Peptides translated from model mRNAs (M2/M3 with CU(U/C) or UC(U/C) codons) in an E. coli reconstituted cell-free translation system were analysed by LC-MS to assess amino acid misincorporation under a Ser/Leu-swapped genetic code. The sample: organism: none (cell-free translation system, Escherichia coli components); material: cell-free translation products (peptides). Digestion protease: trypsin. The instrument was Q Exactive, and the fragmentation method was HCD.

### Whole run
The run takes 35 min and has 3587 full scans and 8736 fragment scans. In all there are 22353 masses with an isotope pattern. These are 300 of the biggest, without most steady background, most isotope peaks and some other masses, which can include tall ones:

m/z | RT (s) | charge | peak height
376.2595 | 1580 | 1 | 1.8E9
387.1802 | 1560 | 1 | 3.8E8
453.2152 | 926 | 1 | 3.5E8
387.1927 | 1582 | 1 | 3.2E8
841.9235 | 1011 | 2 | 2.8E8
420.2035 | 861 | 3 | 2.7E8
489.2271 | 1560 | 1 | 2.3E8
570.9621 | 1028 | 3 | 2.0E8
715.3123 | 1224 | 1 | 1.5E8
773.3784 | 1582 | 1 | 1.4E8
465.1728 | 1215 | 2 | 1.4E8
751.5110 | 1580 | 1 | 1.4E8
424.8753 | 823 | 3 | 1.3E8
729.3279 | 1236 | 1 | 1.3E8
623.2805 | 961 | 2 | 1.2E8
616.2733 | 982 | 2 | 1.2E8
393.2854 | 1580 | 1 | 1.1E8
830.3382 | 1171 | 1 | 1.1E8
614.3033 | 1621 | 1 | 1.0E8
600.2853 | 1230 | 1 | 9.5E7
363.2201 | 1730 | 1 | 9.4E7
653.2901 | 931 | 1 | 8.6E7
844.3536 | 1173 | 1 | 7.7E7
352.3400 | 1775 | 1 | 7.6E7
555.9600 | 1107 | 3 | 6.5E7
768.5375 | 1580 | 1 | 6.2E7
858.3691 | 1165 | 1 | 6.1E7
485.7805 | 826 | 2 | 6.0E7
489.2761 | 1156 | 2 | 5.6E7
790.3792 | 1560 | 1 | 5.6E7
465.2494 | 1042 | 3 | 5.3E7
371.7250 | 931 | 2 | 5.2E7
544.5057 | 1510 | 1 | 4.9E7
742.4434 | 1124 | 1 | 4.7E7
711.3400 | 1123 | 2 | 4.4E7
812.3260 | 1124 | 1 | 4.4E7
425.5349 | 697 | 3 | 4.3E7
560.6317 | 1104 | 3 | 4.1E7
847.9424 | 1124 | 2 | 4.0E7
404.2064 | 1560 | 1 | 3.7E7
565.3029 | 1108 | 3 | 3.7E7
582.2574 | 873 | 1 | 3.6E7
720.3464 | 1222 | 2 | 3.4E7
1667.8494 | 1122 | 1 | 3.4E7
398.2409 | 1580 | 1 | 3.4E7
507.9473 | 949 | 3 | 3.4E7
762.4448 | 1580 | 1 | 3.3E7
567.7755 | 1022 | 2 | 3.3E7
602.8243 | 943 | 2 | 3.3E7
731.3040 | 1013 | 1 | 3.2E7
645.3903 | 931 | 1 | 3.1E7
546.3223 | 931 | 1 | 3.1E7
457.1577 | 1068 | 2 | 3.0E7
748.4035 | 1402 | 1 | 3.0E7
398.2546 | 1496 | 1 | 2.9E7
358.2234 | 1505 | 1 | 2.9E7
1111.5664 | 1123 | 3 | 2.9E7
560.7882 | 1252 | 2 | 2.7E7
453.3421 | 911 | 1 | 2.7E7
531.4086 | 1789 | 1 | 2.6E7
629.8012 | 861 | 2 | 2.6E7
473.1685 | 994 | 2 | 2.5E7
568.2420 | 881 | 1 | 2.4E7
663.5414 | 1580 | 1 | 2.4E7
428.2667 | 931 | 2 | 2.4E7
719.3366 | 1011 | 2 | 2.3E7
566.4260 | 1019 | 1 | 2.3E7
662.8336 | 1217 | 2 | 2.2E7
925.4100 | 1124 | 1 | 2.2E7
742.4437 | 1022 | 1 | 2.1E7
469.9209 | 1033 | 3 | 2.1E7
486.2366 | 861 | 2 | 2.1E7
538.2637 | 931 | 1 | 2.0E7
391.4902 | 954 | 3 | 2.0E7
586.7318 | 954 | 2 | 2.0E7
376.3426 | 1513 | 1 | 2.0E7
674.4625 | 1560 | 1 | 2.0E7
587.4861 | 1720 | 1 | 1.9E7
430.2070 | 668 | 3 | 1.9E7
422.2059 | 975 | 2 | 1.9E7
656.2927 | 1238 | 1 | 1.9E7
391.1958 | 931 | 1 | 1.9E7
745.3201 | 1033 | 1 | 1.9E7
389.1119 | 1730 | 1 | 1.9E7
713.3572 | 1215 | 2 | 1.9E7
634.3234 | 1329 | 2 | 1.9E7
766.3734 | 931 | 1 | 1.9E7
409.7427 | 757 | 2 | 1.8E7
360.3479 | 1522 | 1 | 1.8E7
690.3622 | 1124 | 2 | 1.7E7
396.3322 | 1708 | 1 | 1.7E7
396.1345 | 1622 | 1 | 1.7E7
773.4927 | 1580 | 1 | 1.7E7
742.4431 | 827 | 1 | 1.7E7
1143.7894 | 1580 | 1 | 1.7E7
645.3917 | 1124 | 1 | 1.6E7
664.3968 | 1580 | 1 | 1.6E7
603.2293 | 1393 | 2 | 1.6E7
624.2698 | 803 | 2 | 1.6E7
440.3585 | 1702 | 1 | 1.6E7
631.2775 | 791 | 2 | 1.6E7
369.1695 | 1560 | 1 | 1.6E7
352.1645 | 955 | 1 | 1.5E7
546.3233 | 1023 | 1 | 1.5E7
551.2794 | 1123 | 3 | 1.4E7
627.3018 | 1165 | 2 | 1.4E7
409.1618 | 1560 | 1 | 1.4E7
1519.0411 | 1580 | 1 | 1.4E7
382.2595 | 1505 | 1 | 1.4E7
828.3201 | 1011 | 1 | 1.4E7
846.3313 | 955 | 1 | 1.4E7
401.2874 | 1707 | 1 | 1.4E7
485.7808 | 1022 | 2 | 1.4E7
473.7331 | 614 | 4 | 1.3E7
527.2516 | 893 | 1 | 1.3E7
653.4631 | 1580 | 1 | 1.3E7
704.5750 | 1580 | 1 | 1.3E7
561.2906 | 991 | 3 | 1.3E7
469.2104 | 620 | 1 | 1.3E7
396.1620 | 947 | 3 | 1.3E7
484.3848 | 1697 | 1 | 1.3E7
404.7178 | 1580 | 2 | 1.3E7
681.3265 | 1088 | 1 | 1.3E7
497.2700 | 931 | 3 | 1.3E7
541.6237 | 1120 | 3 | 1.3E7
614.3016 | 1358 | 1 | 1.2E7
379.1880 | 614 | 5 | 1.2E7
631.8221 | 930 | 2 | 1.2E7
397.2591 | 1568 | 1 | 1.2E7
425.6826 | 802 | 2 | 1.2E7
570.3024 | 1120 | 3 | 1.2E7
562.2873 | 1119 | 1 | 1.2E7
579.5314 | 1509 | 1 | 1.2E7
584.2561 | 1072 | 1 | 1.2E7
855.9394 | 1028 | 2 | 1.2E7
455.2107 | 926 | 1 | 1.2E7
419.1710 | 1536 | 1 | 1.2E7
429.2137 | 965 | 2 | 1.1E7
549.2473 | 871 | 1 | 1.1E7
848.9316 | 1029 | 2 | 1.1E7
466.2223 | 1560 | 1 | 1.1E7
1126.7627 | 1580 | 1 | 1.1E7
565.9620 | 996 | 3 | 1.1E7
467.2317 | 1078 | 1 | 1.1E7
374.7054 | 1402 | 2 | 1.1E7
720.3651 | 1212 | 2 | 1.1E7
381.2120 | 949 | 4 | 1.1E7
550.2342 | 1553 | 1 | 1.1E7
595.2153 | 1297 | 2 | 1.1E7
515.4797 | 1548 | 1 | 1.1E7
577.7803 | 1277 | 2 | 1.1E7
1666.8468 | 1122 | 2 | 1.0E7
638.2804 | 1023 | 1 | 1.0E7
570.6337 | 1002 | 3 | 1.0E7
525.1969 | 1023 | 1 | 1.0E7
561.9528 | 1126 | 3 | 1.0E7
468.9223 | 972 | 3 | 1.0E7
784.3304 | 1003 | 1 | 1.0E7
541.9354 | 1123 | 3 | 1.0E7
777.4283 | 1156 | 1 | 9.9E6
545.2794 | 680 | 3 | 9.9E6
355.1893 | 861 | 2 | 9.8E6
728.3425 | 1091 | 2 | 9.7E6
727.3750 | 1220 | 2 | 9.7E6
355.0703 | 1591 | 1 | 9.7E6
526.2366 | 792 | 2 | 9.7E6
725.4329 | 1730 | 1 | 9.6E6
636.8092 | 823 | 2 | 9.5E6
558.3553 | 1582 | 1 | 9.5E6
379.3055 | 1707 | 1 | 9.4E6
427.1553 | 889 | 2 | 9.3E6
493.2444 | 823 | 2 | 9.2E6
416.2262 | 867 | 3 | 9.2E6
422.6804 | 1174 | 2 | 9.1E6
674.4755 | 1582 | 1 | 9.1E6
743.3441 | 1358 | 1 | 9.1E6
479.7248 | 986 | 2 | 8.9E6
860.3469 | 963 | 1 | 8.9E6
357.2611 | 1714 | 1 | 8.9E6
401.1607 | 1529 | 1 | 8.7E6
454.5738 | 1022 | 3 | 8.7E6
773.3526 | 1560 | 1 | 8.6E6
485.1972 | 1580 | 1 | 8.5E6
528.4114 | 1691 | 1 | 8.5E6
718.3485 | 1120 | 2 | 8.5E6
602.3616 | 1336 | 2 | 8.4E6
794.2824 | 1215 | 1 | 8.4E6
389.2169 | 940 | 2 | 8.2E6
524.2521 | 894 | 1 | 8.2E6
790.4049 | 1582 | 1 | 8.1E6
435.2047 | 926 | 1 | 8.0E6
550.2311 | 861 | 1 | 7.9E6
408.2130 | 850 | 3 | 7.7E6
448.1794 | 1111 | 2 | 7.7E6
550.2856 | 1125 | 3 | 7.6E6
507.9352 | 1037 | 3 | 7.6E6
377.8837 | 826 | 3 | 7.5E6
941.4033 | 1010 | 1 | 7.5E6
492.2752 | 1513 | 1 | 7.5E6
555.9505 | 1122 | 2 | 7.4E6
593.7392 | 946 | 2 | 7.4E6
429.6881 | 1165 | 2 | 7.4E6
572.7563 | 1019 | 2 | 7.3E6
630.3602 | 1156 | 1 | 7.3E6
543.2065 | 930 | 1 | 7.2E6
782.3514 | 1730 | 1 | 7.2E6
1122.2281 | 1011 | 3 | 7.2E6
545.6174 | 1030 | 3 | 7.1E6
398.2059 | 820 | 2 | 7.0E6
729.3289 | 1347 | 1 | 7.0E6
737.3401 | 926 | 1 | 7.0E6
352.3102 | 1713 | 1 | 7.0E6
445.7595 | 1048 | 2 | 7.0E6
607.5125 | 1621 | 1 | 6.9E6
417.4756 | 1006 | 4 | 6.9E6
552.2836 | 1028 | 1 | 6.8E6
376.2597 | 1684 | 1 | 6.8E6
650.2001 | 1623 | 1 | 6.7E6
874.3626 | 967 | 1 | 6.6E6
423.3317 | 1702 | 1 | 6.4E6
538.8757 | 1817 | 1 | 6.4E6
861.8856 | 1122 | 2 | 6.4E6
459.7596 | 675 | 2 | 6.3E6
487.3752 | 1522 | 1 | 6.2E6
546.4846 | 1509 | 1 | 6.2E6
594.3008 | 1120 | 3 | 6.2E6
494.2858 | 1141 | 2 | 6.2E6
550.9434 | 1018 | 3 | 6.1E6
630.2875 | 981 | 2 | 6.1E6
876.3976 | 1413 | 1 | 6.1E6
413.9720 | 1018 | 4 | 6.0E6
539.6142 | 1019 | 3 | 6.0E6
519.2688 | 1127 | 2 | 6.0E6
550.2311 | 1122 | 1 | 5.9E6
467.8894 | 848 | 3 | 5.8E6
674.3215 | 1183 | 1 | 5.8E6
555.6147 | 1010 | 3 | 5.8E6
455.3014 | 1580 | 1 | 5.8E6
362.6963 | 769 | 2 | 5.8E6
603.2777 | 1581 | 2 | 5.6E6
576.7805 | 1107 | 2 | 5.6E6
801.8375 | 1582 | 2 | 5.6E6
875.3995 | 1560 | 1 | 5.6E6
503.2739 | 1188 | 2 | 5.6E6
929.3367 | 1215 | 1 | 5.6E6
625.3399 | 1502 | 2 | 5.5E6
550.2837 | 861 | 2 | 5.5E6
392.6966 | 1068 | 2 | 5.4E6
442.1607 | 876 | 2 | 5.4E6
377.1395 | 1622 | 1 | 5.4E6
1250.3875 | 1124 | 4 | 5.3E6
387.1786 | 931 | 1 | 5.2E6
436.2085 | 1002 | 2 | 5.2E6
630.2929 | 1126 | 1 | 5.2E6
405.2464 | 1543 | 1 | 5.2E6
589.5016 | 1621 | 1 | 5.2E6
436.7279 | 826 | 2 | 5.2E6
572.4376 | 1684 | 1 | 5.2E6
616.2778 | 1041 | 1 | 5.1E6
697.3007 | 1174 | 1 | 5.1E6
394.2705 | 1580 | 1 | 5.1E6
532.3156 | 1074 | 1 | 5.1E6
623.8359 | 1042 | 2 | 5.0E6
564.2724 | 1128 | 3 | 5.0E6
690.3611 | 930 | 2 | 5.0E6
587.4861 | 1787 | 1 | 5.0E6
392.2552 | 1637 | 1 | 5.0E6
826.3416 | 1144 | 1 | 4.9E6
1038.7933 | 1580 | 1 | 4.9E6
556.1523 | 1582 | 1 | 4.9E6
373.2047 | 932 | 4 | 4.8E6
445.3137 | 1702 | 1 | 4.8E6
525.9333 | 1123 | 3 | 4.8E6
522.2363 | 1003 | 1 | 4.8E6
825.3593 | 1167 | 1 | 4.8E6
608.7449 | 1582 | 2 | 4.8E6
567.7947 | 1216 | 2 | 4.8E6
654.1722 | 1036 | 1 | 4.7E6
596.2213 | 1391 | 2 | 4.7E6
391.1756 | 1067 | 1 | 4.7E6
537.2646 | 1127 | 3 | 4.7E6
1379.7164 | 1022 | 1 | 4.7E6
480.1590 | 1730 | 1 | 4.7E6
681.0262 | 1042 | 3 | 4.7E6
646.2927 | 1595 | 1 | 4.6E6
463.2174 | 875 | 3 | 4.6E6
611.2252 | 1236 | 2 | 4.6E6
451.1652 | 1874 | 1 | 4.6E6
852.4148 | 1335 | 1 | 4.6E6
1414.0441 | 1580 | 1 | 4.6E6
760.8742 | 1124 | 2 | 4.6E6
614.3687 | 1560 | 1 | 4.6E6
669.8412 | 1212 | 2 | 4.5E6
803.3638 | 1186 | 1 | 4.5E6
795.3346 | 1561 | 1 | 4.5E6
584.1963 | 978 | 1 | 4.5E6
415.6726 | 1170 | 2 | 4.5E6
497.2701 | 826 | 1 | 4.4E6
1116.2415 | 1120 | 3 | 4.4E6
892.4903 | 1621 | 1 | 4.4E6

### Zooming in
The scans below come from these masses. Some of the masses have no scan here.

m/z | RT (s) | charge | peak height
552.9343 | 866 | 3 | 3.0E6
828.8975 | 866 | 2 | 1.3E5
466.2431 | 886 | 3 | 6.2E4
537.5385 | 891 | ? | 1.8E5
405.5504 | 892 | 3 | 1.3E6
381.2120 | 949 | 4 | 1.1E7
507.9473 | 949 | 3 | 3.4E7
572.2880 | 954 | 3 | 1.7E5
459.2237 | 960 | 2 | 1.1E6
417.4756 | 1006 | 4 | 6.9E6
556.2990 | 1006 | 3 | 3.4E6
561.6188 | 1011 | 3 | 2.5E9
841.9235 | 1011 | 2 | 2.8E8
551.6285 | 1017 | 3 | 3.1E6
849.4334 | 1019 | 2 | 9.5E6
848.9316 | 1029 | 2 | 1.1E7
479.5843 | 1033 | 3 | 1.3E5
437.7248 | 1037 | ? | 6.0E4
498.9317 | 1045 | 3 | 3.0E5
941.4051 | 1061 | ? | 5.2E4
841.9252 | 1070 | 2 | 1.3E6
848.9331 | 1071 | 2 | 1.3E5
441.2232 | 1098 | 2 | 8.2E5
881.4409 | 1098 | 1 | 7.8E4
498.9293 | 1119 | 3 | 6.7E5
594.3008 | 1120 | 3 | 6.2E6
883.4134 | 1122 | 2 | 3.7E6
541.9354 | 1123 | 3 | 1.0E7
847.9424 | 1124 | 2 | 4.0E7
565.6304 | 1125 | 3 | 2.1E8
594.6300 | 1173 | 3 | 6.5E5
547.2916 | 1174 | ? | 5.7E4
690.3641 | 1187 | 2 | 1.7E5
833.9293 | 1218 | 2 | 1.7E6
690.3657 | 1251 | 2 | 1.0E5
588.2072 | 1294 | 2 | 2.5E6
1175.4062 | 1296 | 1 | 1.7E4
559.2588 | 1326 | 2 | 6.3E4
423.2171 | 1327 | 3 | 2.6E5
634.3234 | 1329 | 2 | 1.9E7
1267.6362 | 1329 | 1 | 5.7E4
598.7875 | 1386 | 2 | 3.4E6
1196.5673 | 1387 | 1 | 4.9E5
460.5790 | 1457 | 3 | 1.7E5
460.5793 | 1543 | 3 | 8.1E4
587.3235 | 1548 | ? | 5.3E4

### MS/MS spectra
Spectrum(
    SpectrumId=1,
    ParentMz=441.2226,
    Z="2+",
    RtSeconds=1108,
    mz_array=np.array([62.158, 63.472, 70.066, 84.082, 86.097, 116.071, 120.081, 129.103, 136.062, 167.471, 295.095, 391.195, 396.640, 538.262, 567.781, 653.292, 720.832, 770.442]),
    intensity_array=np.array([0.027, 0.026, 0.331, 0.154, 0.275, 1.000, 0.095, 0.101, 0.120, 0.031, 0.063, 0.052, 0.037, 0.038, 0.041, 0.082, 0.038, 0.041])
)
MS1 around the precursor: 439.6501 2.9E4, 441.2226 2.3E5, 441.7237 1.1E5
What it could be:
- KFDFDLP | 0.95
Labelled peaks: 116.071 y1 +P | 391.195 b3 +KFD | 538.262 b4 +F | 653.292 b5 +D | 70.066 imm(P) | 84.082 imm(K-NH3) | 86.097 imm(L/I) | 120.081 imm(F)

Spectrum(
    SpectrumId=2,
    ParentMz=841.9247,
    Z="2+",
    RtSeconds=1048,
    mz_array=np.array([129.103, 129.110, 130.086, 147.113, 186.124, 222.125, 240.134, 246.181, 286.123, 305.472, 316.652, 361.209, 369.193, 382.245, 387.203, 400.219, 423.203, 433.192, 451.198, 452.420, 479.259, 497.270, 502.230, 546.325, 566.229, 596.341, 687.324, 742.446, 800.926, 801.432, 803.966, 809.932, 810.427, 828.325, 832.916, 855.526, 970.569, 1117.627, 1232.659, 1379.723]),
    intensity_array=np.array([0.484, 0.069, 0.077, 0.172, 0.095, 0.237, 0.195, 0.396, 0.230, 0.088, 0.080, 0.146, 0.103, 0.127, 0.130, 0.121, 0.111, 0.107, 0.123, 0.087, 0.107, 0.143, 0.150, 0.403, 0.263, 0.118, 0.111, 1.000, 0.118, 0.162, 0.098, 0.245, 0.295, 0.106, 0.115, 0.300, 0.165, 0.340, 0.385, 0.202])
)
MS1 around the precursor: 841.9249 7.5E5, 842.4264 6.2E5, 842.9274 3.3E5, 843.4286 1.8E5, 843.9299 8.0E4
What it could be:
- [Formyl]-M[Oxidation]KFDFDLPVGKDVK | 0.90
Labelled peaks: 147.113 y1 +K | 246.181 y2 +V | 361.209 y3 +D | 546.325 y5 +GK | 742.446 y7 +PV | 855.526 y8 +L | 1117.627 y10 +FD | 1232.659 y11 +D | 1379.723 y12 +F | 451.198 b3 +[Formyl]-M[Oxidation]KF | 566.229 b4 +D | 828.325 b6 +FD | 129.103 y1-H2O | 130.086 y1-NH3 | 240.134 b2-CH4SO | 286.123 b2-H2O | 387.203 b3-CH4SO | 433.192 b3-H2O | 502.230 b4-CH4SO | 423.203 a3 | 809.932 precursor-CH4SO 2+ | 832.916 precursor-H2O 2+ | 186.124 internal GK | 382.245 internal PVGK | 400.219 internal VGKD | 497.270 internal PVGKD | 596.341 internal PVGKDV | 810.427 precursor-CH4SO 2+ iso1

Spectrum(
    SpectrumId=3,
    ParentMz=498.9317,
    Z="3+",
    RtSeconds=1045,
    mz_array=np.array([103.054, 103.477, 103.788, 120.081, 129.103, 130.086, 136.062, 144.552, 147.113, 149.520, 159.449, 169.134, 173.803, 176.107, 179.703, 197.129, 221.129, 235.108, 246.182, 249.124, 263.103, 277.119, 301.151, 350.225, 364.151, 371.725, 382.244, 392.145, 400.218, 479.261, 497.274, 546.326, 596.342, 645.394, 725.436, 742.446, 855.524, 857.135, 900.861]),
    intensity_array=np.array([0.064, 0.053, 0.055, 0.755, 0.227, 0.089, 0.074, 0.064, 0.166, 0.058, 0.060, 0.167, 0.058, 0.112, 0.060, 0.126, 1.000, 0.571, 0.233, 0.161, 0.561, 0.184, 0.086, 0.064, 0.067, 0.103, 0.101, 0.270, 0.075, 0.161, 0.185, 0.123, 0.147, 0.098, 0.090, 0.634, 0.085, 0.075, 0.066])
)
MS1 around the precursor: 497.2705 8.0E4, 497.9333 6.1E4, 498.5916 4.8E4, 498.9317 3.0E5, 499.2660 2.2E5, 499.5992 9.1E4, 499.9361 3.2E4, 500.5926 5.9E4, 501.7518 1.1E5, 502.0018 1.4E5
What it could be:
- FDFDNLPVGKDVK as its M+1 isotope | 0.90
Labelled peaks: 147.113 y1 +K | 246.182 y2 +V | 546.326 y5 +GKD | 645.394 y6 +V | 742.446 y7 +P | 371.725 y7 2+ | 855.524 y8 +L | 263.103 b2 +FD | 129.103 y1-H2O | 130.086 y1-NH3 | 235.108 a2 | 169.134 internal PV-CO | 197.129 internal PV | 301.151 internal GKD | 382.244 internal PVGK | 400.218 internal VGKD | 497.274 internal PVGKD | 596.342 internal PVGKDV | 120.081 imm(F)

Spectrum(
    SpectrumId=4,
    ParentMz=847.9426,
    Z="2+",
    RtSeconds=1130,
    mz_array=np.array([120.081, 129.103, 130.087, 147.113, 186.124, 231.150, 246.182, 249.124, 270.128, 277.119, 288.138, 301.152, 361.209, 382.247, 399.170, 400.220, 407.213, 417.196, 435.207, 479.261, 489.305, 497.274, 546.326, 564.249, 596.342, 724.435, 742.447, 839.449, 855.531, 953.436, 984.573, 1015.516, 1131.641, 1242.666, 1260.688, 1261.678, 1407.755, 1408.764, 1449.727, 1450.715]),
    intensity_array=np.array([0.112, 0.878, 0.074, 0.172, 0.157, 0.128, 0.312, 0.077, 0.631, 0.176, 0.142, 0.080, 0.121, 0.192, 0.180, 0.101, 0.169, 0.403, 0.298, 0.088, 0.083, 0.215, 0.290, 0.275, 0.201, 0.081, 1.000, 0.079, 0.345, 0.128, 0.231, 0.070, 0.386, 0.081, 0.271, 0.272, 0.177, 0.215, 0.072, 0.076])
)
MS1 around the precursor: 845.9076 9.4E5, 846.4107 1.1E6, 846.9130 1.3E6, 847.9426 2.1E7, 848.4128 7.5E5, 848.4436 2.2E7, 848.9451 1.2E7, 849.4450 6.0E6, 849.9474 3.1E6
What it could be:
- KFDFDADLPVGKDVK as its M+1 isotope | 0.90
Labelled peaks: 147.113 y1 +K | 246.182 y2 +V | 361.209 y3 +D | 489.305 y4 +K | 546.326 y5 +G | 742.447 y7 +PV | 855.531 y8 +L | 129.103 y1-H2O | 130.087 y1-NH3 | 724.435 y7-H2O | 301.152 internal GKD | 382.247 internal PVGK | 400.220 internal VGKD | 497.274 internal PVGKD | 596.342 internal PVGKDV | 120.081 imm(F)

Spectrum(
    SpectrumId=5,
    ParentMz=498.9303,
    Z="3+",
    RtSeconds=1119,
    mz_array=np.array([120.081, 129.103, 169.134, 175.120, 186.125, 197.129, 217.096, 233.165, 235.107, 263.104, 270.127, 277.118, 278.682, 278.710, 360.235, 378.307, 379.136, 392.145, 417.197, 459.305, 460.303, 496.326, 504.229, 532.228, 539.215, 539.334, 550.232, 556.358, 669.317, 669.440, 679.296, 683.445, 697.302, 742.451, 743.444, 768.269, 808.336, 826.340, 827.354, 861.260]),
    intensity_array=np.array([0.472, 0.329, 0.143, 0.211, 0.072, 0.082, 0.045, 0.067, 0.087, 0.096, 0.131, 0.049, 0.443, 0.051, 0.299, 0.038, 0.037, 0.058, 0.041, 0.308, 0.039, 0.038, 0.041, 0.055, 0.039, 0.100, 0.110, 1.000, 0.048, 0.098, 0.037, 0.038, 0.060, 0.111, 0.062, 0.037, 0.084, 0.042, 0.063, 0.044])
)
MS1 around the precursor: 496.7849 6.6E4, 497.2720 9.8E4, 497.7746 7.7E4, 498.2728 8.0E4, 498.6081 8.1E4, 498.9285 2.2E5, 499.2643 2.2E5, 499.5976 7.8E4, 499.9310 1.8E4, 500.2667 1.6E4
What it could be:
- FDFDNLPVGKDVK as its M+1 isotope | 0.35
Labelled peaks: 742.451 y7 | 263.104 b2 +FD | 129.103 y1-H2O | 235.107 a2 | 120.081 imm(F)

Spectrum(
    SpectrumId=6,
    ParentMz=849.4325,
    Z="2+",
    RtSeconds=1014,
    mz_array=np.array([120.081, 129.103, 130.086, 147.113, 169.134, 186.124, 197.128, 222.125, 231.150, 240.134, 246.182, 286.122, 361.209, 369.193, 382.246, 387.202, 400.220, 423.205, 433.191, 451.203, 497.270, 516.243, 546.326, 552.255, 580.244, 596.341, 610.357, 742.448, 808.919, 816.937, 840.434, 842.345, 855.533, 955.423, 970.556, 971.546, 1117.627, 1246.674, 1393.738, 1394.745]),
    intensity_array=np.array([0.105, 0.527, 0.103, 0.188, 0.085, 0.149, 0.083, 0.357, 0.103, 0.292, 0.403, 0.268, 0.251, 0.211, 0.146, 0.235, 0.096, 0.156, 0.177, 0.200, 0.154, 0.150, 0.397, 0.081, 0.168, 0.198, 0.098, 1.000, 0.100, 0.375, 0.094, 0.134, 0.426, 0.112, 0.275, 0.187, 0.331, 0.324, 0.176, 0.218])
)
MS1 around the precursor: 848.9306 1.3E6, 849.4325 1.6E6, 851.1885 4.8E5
What it could be:
- [Formyl]-M[Oxidation]KFDFDKPVGKDVK | 0.90
Labelled peaks: 147.113 y1 +K | 246.182 y2 +V | 361.209 y3 +D | 546.326 y5 +GK | 742.448 y7 +PV | 1394.745 y12 | 451.203 b3 +[Formyl]-M[Oxidation]KF | 129.103 y1-H2O | 130.086 y1-NH3 | 240.134 b2-CH4SO | 286.122 b2-H2O | 387.202 b3-CH4SO | 433.191 b3-H2O | 423.205 a3 | 840.434 precursor-H2O 2+ | 382.246 internal KPVG | 400.220 internal VGKD | 497.270 internal PVGKD | 596.341 internal PVGKDV | 120.081 imm(F)

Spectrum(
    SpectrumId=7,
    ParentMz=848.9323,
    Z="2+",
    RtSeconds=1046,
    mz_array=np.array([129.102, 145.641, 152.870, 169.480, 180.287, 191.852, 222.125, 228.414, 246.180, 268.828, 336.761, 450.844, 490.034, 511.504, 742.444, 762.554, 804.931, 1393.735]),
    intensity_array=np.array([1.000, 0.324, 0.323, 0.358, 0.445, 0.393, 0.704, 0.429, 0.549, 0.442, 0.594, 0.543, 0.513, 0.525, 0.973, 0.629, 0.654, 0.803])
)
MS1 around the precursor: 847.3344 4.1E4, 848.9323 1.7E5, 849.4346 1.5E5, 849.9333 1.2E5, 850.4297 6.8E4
What it could be:
- KFDFDVDSPVGKDVK as its M+1 isotope | 0.60
Labelled peaks: 246.180 y2 +VK | 742.444 y7 | 129.102 y1-H2O

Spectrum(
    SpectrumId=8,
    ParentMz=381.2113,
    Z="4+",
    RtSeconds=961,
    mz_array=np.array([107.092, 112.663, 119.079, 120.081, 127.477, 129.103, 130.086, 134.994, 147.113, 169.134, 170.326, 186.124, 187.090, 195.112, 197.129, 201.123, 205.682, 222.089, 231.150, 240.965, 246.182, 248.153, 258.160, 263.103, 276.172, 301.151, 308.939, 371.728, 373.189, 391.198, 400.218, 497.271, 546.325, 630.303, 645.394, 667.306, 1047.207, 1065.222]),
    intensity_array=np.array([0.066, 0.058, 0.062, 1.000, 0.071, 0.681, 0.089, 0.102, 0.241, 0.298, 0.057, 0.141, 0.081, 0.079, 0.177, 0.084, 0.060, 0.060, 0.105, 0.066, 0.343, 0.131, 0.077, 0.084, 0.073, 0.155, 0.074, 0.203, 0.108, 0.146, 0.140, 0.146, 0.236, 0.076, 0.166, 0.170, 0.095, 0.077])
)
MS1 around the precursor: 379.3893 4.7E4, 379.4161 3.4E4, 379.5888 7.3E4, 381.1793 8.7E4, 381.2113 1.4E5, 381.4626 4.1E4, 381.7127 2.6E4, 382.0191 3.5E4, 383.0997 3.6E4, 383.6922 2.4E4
What it could be:
- KFDFDNILPWVK | 0.55
Labelled peaks: 147.113 y1 +K | 246.182 y2 +V | 276.172 b2 +KF | 391.198 b3 +D | 129.103 y1-H2O | 130.086 y1-NH3 | 258.160 b2-H2O | 373.189 b3-H2O | 630.303 b10-NH3 2+ | 120.081 imm(F)

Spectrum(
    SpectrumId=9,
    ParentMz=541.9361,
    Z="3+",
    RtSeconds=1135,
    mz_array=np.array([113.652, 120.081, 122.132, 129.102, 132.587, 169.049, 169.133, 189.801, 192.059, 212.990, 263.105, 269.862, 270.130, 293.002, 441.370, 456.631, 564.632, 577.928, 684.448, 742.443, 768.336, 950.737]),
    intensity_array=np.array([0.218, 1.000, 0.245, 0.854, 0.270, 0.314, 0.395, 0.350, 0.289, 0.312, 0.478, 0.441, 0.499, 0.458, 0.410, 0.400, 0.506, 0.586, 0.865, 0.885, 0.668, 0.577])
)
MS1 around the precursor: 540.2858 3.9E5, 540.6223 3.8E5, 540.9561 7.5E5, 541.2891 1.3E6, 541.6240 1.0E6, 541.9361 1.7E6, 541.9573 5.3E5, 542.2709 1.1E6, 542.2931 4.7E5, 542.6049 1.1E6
What it could be:
- FDFDQDLPVGKDVK as its M+1 isotope | 0.40
- FDFDQ[Deamidated]DLPVGKDVK | 0.20
Labelled peaks for the leading candidate: 742.443 y7 | 263.105 b2 +FD | 129.102 y1-H2O | 120.081 imm(F)

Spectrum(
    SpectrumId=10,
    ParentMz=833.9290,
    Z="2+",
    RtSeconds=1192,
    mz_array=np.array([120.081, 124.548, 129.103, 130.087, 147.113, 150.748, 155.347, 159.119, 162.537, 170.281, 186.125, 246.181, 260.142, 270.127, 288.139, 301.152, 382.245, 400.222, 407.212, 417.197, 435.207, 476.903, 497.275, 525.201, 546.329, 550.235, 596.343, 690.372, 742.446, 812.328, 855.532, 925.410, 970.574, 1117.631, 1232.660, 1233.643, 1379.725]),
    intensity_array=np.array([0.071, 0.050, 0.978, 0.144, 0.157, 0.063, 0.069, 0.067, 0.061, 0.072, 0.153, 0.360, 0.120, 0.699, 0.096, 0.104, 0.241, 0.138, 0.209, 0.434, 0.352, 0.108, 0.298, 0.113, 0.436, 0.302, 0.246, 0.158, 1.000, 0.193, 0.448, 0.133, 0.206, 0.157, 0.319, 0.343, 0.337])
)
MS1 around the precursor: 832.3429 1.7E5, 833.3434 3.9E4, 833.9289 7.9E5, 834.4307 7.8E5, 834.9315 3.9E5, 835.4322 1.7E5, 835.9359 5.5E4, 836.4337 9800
Against scan 2, this peptide measures about 15.99 Da lighter. Recurring here: scan 2's y1, y2, y5, y7, y8, y10, y11 and y12. Shifted by that mass: that scan's b3 to 435.207, b4 to 550.235, b6 to 812.328.
What it could be:
- [Formyl]-MKFDFDLPVGKDVK | 0.90
Labelled peaks: 147.113 y1 +K | 246.181 y2 +V | 546.329 y5 +GKD | 742.446 y7 +PV | 855.532 y8 +L | 970.574 y9 +D | 1117.631 y10 +F | 1232.660 y11 +D | 1379.725 y12 +F | 690.372 y12 2+ | 288.139 b2 +[Formyl]-MK | 435.207 b3 +F | 550.235 b4 +D | 812.328 b6 +FD | 925.410 b7 +L | 129.103 y1-H2O | 130.087 y1-NH3 | 270.127 b2-H2O | 417.197 b3-H2O | 260.142 a2 | 407.212 a3 | 186.125 internal GK | 301.152 internal GKD | 382.245 internal PVGK | 400.222 internal VGKD | 497.275 internal PVGKD | 525.201 internal FDFD | 596.343 internal PVGKDV | 120.081 imm(F)

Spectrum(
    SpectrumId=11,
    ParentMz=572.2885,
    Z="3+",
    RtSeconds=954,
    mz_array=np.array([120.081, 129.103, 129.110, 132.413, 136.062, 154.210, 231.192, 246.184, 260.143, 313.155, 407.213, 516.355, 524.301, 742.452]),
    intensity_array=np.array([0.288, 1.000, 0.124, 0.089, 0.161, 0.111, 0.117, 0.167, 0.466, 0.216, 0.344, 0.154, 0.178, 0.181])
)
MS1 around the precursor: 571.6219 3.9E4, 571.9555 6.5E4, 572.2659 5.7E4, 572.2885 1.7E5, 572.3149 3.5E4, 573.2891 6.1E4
What it could be:
- MKFDFDTSPVGKDVK as its M+1 isotope | 0.85
Labelled peaks: 246.184 y2 +VK | 742.452 y7 | 260.143 b2 +MK | 407.213 b3 +F | 129.103 y1-H2O | 120.081 imm(F)

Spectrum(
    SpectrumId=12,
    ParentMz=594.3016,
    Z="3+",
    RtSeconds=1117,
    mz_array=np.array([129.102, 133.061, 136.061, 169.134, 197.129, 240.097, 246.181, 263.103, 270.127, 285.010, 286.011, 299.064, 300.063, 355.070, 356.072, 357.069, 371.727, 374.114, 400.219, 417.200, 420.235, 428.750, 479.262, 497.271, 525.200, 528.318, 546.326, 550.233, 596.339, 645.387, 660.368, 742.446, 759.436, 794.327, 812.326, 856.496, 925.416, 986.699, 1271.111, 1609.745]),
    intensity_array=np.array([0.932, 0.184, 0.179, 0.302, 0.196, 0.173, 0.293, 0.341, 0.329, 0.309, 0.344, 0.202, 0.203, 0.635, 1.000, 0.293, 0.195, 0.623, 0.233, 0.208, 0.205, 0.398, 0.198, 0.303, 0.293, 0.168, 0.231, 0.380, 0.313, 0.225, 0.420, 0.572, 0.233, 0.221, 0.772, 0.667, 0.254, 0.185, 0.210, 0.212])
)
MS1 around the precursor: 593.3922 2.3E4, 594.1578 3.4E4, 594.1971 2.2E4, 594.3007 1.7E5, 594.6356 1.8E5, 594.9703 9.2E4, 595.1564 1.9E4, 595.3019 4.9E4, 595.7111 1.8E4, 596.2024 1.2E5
What it could be:
- FDFDHFDLPVGKDVK as its M+2 isotope | 0.90
Labelled peaks: 246.181 y2 +VK | 546.326 y5 +GKD | 645.387 y6 +V | 742.446 y7 +P | 371.727 y7 2+ | 263.103 b2 +FD | 525.200 b4 +FD | 129.102 y1-H2O | 528.318 y5-H2O

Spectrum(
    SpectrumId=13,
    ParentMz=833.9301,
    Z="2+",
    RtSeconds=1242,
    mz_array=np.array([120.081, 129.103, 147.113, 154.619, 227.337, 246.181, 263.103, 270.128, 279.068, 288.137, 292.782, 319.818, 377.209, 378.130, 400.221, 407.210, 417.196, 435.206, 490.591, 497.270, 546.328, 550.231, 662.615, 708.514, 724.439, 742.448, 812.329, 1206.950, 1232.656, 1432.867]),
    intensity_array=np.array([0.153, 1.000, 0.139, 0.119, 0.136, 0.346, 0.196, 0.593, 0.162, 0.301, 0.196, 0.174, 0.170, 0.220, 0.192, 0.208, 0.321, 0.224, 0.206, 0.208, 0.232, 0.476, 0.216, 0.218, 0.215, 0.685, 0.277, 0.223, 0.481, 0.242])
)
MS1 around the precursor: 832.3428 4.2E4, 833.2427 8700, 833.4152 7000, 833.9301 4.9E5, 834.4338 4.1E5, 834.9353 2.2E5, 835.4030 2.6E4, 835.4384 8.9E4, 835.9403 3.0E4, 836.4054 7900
The same precursor as scan 10. The peaks in common include that scan's b3, b4, b6, y1, y2, y5, y7 and y11.
What it could be:
- [Formyl]-MKFDFDLPVGKDVK | 0.90
Labelled peaks: 147.113 y1 +K | 246.181 y2 +V | 546.328 y5 +GKD | 742.448 y7 +PV | 1232.656 y11 | 288.137 b2 +[Formyl]-MK | 435.206 b3 +F | 550.231 b4 +D | 812.329 b6 +FD | 129.103 y1-H2O | 724.439 y7-H2O | 270.128 b2-H2O | 417.196 b3-H2O | 407.210 a3 | 263.103 internal FD | 378.130 internal DFD | 400.221 internal VGKD | 497.270 internal PVGKD | 120.081 imm(F)

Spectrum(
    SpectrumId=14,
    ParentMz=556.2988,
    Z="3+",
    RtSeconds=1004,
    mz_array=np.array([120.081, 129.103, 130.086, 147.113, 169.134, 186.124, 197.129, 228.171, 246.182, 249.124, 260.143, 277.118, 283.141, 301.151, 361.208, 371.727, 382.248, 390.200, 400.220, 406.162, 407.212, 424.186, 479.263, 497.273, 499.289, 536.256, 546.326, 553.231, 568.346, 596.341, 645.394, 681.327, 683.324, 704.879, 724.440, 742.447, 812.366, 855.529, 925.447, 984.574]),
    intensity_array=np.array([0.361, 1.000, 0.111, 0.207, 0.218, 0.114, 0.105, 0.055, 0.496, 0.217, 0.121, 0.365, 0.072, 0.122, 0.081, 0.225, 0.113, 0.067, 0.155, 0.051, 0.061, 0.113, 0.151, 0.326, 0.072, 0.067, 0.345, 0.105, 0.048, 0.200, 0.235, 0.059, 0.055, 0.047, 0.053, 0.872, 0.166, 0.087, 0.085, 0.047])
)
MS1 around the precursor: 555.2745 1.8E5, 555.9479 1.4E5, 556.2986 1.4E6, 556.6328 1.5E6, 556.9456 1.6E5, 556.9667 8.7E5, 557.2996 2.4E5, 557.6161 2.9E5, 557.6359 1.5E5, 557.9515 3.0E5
What it could be: none found

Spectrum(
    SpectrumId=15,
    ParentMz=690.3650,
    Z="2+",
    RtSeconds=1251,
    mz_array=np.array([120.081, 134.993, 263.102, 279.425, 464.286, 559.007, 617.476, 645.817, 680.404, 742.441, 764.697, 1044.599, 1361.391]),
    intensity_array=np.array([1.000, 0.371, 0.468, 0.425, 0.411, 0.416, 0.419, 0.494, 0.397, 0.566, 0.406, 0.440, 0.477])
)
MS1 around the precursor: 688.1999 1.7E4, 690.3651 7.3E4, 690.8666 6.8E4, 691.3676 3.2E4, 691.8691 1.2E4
What it could be:
- DFDFLPVGKDVK | 0.45
Labelled peaks: 742.441 y7 | 263.102 b2 +DF | 120.081 imm(F)

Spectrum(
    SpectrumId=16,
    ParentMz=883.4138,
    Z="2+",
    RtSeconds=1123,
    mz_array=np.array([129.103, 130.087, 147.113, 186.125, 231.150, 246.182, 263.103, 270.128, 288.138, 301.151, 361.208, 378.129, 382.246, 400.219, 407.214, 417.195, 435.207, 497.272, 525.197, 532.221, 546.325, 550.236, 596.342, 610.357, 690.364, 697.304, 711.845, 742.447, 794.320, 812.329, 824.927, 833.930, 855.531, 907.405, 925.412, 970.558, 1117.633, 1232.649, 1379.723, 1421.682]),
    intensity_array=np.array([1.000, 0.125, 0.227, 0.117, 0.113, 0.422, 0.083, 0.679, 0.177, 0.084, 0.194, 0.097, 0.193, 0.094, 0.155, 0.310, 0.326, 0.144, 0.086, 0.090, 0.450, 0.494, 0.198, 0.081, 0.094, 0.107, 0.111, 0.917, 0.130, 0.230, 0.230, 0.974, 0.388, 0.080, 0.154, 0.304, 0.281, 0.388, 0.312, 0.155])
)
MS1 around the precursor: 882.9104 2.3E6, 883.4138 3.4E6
What it could be:
- FDFDM[Oxidation]FDSPVGKDVK as its M+3 isotope | 0.75
- FDFDFFDSPVGKDVK as its M+3 isotope | 0.15
Labelled peaks for the leading candidate: 147.113 y1 +K | 246.182 y2 +V | 361.208 y3 +D | 546.325 y5 +GK | 742.447 y7 +PV | 263.103 b2 +FD | 525.197 b4 +FD | 129.103 y1-H2O | 130.087 y1-NH3 | 301.151 internal GKD | 378.129 internal DFD | 382.246 internal PVGK | 400.219 internal VGKD | 497.272 internal PVGKD | 596.342 internal PVGKDV

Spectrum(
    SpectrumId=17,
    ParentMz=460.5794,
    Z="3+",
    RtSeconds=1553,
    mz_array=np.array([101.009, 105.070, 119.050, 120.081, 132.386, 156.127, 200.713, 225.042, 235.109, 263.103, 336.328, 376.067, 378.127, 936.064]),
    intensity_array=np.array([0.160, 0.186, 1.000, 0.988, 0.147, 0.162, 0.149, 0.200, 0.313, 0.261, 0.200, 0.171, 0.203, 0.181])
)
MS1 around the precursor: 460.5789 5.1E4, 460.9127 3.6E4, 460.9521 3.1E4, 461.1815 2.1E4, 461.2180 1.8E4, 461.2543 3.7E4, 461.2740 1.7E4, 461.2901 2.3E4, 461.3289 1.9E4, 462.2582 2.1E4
What it could be: not identified

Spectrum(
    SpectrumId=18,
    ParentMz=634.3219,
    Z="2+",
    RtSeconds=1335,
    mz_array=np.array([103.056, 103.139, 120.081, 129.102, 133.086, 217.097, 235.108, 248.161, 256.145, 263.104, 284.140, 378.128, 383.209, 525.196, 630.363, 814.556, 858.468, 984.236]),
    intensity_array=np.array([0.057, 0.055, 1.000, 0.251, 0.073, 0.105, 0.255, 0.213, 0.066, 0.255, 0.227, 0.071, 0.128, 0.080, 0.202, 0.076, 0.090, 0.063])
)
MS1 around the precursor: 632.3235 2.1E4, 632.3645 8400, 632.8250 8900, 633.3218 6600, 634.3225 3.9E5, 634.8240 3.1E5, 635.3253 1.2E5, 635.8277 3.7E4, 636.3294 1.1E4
What it could be:
- FDFDLPWVKT | 0.90
Labelled peaks: 248.161 y2 +KT | 630.363 y5 +PWV | 858.468 y7 +DL | 263.104 b2 +FD | 525.196 b4 +FD | 235.108 a2 | 256.145 internal PW-CO | 284.140 internal PW | 378.128 internal DFD | 383.209 internal PWV | 120.081 imm(F)

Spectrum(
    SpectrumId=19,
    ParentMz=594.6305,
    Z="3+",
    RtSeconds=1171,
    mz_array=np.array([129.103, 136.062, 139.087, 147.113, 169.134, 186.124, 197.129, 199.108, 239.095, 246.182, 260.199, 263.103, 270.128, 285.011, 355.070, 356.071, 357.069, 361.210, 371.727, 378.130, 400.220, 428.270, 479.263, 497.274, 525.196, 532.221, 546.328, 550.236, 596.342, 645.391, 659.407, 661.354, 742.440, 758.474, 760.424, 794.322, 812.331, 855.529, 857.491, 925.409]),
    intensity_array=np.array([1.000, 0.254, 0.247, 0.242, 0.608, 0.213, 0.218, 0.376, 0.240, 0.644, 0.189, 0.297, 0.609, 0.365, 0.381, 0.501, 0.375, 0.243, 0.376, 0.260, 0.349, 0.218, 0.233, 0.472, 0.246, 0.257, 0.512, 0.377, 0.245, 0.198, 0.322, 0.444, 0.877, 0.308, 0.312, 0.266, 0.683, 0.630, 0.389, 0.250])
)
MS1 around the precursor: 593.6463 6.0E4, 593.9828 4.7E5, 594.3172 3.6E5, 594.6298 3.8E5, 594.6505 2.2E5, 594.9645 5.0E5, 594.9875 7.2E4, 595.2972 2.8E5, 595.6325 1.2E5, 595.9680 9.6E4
What it could be:
- FDFDHFDLPVGKDVK as its M+3 isotope | 0.99
Labelled peaks: 147.113 y1 +K | 246.182 y2 +V | 361.210 y3 +D | 546.328 y5 +GK | 645.391 y6 +V | 742.440 y7 +P | 371.727 y7 2+ | 855.529 y8 +L | 428.270 y8 2+ | 263.103 b2 +FD | 525.196 b4 +FD | 129.103 y1-H2O | 378.130 internal DFD | 400.220 internal VGKD | 497.274 internal PVGKD | 596.342 internal PVGKDV

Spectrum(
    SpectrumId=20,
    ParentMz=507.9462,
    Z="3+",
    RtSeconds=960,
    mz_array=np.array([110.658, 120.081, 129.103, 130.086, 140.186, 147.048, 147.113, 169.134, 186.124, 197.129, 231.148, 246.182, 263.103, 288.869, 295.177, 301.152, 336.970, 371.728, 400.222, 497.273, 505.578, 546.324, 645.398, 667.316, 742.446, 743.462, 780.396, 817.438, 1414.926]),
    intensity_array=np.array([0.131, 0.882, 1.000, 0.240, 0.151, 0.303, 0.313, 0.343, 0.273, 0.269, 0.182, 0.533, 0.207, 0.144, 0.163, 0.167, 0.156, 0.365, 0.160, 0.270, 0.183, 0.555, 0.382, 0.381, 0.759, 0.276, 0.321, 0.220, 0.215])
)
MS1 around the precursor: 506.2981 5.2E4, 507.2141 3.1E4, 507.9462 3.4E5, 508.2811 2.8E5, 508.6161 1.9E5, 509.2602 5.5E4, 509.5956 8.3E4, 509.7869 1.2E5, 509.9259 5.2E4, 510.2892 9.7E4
What it could be:
- KFDFDNILPWVK | 0.55
Labelled peaks: 147.113 y1 +K | 246.182 y2 +V | 129.103 y1-H2O | 130.086 y1-NH3 | 120.081 imm(F)

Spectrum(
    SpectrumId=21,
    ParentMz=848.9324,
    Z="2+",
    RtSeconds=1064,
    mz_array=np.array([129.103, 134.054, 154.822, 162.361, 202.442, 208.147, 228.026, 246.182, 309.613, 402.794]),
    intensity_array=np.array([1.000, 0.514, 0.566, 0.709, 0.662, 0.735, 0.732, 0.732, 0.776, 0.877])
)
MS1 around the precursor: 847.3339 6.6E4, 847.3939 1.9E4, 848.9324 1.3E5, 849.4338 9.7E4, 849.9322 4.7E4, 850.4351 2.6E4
What it could be:
- KFDFDVDSPVGKDVK as its M+1 isotope | 0.55
Labelled peaks: 246.182 y2 +VK | 129.103 y1-H2O

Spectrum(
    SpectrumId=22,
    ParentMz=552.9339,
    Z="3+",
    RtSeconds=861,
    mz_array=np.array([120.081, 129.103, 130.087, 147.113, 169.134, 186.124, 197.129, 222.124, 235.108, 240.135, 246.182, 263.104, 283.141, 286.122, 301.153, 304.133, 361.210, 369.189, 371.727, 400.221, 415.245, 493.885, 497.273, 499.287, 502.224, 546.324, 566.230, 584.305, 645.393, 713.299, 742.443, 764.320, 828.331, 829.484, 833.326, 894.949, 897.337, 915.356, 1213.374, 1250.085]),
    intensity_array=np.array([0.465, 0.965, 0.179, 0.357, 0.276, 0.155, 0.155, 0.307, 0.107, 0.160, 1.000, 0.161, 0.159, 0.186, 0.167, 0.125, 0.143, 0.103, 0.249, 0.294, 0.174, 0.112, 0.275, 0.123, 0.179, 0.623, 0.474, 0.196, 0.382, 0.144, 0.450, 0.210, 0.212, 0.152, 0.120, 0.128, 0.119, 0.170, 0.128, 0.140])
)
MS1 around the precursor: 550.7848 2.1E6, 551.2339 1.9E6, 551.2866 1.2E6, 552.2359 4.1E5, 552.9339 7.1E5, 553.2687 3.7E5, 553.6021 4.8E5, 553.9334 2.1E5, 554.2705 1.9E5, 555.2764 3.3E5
What it could be:
- [Formyl]-M[Oxidation]KFDFDSPVGKDVK | 0.90
Labelled peaks: 147.113 y1 +K | 246.182 y2 +V | 361.210 y3 +D | 546.324 y5 +GK | 645.393 y6 +V | 742.443 y7 +P | 371.727 y7 2+ | 829.484 y8 +S | 415.245 y8 2+ | 304.133 b2 +[Formyl]-M[Oxidation]K | 566.230 b4 +FD | 713.299 b5 +F | 828.331 b6 +D | 915.356 b7 +S | 129.103 y1-H2O | 130.087 y1-NH3 | 240.135 b2-CH4SO | 286.122 b2-H2O | 897.337 b7-H2O | 169.134 internal PV-CO | 186.124 internal GK | 197.129 internal PV | 235.108 internal FD-CO | 263.104 internal FD | 301.153 internal GKD | 400.221 internal VGKD | 497.273 internal PVGKD | 120.081 imm(F)

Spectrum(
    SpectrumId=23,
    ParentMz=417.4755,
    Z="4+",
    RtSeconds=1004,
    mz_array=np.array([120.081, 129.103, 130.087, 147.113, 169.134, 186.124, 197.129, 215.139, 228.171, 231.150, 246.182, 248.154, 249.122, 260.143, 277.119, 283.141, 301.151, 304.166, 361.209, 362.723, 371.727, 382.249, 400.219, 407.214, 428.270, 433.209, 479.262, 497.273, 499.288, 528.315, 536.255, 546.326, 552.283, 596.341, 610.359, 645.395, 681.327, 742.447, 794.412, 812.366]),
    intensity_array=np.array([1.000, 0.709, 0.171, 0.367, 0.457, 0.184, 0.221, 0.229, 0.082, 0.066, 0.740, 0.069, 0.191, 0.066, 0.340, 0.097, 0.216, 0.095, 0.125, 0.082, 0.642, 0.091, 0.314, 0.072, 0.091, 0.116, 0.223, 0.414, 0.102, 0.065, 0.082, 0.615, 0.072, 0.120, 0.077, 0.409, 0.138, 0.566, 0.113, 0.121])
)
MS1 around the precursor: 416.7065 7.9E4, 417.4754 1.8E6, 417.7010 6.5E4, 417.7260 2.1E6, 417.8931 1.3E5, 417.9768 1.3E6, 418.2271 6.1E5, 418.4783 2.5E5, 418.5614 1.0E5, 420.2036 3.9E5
What it could be: unassigned

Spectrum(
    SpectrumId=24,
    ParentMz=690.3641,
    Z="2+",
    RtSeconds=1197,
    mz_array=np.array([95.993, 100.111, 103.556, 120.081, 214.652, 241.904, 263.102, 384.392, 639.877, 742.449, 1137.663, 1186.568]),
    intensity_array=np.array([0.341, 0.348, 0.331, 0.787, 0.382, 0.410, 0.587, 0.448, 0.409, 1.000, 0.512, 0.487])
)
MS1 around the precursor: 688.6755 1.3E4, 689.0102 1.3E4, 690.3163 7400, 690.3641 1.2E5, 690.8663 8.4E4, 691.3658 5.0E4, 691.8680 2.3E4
What it could be:
- DFDFLPVGKDVK | 0.50
Labelled peaks: 742.449 y7 | 263.102 b2 +DF | 120.081 imm(F)

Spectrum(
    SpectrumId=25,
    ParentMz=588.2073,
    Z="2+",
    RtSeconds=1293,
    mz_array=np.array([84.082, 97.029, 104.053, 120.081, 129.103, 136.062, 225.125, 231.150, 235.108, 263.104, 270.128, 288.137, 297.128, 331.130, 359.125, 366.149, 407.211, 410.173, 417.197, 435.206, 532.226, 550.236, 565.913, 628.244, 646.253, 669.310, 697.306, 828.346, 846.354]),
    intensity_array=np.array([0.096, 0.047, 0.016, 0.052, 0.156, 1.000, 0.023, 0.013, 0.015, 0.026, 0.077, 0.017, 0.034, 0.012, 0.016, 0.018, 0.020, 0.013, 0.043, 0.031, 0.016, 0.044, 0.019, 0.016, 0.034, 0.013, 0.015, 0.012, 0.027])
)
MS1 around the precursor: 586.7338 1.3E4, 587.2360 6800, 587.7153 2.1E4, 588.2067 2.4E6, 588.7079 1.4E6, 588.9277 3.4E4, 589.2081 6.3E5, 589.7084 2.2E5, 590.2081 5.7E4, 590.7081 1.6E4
What it could be:
- [Formyl]-MKFDFDDDD | 0.90
Labelled peaks: 288.137 b2 +[Formyl]-MK | 435.206 b3 +F | 550.236 b4 +D | 697.306 b5 +F | 270.128 b2-H2O | 417.197 b3-H2O | 532.226 b4-H2O | 407.211 a3 | 669.310 a5 | 84.082 imm(K-NH3) | 104.053 imm(M) | 120.081 imm(F)

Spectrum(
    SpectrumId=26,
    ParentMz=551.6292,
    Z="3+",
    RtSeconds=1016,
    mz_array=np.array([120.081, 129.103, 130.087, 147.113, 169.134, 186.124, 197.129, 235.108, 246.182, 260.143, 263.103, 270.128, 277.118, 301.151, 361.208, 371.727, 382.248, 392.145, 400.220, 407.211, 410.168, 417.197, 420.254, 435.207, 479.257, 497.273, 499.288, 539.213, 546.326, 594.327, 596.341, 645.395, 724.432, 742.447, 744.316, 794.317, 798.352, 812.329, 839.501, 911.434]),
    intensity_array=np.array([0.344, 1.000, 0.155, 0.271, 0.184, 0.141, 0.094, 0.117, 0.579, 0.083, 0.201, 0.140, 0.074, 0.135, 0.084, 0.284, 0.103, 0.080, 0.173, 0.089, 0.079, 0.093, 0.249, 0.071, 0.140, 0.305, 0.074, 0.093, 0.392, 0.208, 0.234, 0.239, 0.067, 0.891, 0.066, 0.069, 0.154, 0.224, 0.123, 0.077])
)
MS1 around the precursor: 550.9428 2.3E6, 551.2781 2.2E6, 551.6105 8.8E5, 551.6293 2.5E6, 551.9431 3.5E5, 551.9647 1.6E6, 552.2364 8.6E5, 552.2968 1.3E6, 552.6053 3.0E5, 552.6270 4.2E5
What it could be: unidentified

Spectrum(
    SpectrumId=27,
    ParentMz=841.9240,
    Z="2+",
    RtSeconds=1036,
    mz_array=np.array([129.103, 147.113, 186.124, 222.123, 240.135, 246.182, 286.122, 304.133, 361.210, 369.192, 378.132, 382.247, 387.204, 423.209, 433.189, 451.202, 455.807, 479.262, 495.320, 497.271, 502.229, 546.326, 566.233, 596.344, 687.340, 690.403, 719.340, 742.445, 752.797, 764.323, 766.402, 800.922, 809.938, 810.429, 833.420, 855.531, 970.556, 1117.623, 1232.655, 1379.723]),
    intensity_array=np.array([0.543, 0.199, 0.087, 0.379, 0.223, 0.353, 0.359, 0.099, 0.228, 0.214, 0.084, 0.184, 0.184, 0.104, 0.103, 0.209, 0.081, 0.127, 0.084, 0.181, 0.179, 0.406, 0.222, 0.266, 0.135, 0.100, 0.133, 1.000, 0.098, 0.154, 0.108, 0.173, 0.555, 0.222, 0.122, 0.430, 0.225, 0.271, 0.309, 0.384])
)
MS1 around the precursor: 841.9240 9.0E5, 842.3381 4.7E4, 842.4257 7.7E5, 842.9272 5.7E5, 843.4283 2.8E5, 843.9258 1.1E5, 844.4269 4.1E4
The same precursor as scan 2 and at about the same time. Recurring here: that scan's y2, y3, y5, y7, y8, y10, y11 and y12.
What it could be:
- [Formyl]-M[Oxidation]KFDFDLPVGKDVK | 0.90
Labelled peaks: 147.113 y1 +K | 246.182 y2 +V | 361.210 y3 +D | 546.326 y5 +GK | 742.445 y7 +PV | 855.531 y8 +L | 970.556 y9 +D | 1117.623 y10 +F | 1232.655 y11 +D | 1379.723 y12 +F | 304.133 b2 +[Formyl]-M[Oxidation]K | 451.202 b3 +F | 566.233 b4 +D | 719.340 b12 2+ | 129.103 y1-H2O | 240.135 b2-CH4SO | 286.122 b2-H2O | 387.204 b3-CH4SO | 433.189 b3-H2O | 502.229 b4-CH4SO | 764.323 b6-CH4SO | 423.209 a3 | 833.420 precursor-NH3 2+ | 186.124 internal GK | 378.132 internal DFD | 382.247 internal PVGK | 497.271 internal PVGKD | 596.344 internal PVGKDV

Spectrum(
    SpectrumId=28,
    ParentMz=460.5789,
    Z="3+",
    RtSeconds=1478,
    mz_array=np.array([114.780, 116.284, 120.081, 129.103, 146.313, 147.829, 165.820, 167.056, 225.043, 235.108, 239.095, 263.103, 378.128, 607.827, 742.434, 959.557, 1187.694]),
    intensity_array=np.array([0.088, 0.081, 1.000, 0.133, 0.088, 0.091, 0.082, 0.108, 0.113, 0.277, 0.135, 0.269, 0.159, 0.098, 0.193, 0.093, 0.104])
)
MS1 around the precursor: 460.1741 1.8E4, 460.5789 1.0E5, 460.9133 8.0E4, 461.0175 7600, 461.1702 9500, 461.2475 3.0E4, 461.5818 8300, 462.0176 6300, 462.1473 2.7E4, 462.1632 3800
What it could be:
- DFDFLPVGKDVK | 0.75
Labelled peaks: 742.434 y7 | 263.103 b2 +DF | 378.128 b3 +D | 129.103 y1-H2O | 235.108 a2 | 120.081 imm(F)

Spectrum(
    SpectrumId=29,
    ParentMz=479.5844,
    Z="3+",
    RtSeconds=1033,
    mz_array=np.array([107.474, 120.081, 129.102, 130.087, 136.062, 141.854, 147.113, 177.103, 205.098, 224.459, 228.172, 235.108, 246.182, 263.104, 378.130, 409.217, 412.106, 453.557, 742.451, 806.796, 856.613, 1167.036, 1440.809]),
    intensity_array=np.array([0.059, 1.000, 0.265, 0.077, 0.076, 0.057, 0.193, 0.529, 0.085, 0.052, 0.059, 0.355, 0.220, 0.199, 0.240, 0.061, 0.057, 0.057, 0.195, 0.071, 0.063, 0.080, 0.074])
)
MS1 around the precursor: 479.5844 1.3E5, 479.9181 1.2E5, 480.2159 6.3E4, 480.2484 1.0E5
What it could be:
- FDFDGLPVGKDVK | 0.85
Labelled peaks: 147.113 y1 +K | 246.182 y2 +V | 742.451 y7 | 263.104 b2 +FD | 129.102 y1-H2O | 130.087 y1-NH3 | 228.172 y2-H2O | 235.108 a2 | 378.130 internal DFD | 120.081 imm(F)

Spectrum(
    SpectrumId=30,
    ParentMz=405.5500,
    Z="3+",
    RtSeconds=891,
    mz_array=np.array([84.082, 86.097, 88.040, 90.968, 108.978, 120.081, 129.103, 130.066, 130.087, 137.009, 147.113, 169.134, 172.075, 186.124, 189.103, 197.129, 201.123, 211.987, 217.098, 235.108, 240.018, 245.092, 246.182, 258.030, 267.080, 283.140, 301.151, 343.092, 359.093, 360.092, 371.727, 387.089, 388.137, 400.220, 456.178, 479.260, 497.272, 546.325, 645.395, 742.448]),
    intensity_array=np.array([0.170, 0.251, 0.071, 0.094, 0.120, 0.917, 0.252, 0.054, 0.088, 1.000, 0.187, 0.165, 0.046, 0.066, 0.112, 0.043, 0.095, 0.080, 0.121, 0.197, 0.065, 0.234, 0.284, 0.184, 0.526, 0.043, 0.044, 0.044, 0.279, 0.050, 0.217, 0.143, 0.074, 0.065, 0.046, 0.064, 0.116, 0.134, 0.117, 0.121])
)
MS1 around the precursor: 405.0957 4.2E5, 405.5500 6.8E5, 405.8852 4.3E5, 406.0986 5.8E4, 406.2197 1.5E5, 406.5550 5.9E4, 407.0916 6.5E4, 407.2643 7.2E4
What it could be:
- DEDLPVGKDVK | 0.90
Labelled peaks: 147.113 y1 +K | 246.182 y2 +V | 546.325 y5 +GKD | 645.395 y6 +V | 742.448 y7 +P | 371.727 y7 2+ | 129.103 y1-H2O | 130.087 y1-NH3 | 88.040 a1 | 301.151 internal GKD | 400.220 internal VGKD | 497.272 internal PVGKD | 84.082 imm(K-NH3) | 86.097 imm(L/I)

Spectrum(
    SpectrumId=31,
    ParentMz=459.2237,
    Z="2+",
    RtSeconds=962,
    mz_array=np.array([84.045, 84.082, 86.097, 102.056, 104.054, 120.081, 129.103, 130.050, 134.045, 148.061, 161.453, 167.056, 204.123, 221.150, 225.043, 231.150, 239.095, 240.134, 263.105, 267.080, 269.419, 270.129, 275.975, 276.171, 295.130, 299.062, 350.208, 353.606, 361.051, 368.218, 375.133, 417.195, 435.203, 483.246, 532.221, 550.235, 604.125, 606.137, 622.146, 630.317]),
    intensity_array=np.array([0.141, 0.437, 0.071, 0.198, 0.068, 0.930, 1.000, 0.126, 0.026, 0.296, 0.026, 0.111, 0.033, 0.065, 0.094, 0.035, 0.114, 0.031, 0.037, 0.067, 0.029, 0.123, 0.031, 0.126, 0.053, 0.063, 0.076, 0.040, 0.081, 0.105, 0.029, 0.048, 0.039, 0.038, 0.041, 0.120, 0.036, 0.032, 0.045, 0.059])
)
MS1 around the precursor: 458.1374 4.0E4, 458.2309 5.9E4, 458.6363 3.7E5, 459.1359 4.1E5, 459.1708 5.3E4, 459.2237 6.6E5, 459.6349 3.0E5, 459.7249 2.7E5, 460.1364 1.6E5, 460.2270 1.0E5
What it could be: unidentified

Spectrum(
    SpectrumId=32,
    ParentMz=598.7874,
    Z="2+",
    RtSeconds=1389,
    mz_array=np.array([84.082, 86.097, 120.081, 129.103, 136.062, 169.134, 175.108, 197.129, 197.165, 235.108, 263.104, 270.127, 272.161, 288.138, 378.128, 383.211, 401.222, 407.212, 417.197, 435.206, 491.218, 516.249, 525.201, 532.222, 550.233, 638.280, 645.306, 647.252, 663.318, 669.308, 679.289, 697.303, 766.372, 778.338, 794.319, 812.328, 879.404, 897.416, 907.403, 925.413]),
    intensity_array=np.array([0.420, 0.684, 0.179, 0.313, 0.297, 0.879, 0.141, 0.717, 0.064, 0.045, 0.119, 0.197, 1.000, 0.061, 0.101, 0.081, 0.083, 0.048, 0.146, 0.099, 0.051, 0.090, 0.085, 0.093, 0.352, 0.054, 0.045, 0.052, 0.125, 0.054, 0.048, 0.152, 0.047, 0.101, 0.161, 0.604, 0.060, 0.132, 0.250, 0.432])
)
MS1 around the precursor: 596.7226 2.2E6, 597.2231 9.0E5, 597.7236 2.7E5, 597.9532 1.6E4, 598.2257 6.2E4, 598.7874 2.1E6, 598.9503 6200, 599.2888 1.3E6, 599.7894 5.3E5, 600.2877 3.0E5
Relative to scan 10, this peptide measures about 470.28 Da lighter. Recurring here: that scan's b2, b3, b4, b6 and b7. Shifted by that mass: scan 10's y7 to 272.161 (y3 here).
What it could be:
- [Formyl]-MKFDFDLPVG | 0.90
Labelled peaks: 175.108 y2 +VG | 272.161 y3 +P | 288.138 b2 +[Formyl]-MK | 435.206 b3 +F | 550.233 b4 +D | 697.303 b5 +F | 812.328 b6 +D | 925.413 b7 +L | 270.127 b2-H2O | 417.197 b3-H2O | 532.222 b4-H2O | 679.289 b5-H2O | 794.319 b6-H2O | 907.403 b7-H2O | 407.212 a3 | 669.308 a5 | 897.416 a7 | 169.134 internal PV-CO | 197.129 internal PV | 235.108 internal FD-CO | 263.104 internal FD | 378.128 internal DFD | 525.201 internal FDFD | 84.082 imm(K-NH3) | 86.097 imm(L/I) | 120.081 imm(F)

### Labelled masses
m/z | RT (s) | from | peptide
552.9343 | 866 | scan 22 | [Formyl]-M[Oxidation]KFDFDSPVGKDVK
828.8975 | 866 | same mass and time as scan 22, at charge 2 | [Formyl]-M[Oxidation]KFDFDSPVGKDVK
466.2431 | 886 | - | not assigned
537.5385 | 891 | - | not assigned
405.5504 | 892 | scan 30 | DEDLPVGKDVK
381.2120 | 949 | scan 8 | KFDFDNILPWVK (uncertain)
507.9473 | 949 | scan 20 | KFDFDNILPWVK (uncertain)
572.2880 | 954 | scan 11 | MKFDFDTSPVGKDVK as its M+1 isotope
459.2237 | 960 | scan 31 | not assigned
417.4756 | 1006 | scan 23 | not assigned
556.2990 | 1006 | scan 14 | not assigned
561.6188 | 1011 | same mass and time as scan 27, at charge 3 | [Formyl]-M[Oxidation]KFDFDLPVGKDVK
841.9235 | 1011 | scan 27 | [Formyl]-M[Oxidation]KFDFDLPVGKDVK
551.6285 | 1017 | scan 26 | not assigned
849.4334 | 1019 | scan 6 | [Formyl]-M[Oxidation]KFDFDKPVGKDVK
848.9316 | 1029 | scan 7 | KFDFDVDSPVGKDVK as its M+1 isotope (uncertain)
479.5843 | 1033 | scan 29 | FDFDGLPVGKDVK
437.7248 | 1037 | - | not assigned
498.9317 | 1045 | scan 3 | FDFDNLPVGKDVK as its M+1 isotope
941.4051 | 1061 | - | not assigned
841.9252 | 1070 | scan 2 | [Formyl]-M[Oxidation]KFDFDLPVGKDVK
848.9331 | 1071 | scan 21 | KFDFDVDSPVGKDVK as its M+1 isotope (uncertain)
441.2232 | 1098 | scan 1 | KFDFDLP
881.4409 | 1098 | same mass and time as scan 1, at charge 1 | KFDFDLP
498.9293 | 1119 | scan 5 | FDFDNLPVGKDVK as its M+1 isotope (only a guess)
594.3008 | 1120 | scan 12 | FDFDHFDLPVGKDVK as its M+2 isotope
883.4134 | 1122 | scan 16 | FDFDM[Oxidation]FDSPVGKDVK as its M+3 isotope (uncertain)
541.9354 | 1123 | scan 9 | FDFDQDLPVGKDVK as its M+1 isotope (only a guess)
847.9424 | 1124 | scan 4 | KFDFDADLPVGKDVK as its M+1 isotope
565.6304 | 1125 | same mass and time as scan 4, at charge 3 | KFDFDADLPVGKDVK as its M+1 isotope
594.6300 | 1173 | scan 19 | FDFDHFDLPVGKDVK as its M+3 isotope
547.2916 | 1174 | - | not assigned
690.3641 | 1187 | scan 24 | DFDFLPVGKDVK (only a guess)
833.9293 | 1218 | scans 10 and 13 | [Formyl]-MKFDFDLPVGKDVK
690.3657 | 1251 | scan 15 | DFDFLPVGKDVK (only a guess)
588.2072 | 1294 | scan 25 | [Formyl]-MKFDFDDDD
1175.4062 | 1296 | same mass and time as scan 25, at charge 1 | [Formyl]-MKFDFDDDD
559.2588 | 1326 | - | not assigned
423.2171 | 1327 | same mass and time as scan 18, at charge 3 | FDFDLPWVKT
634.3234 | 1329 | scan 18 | FDFDLPWVKT
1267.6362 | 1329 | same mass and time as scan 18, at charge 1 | FDFDLPWVKT
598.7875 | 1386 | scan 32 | [Formyl]-MKFDFDLPVG
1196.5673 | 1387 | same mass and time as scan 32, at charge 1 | [Formyl]-MKFDFDLPVG
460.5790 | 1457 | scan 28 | DFDFLPVGKDVK (uncertain)
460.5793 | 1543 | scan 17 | not assigned
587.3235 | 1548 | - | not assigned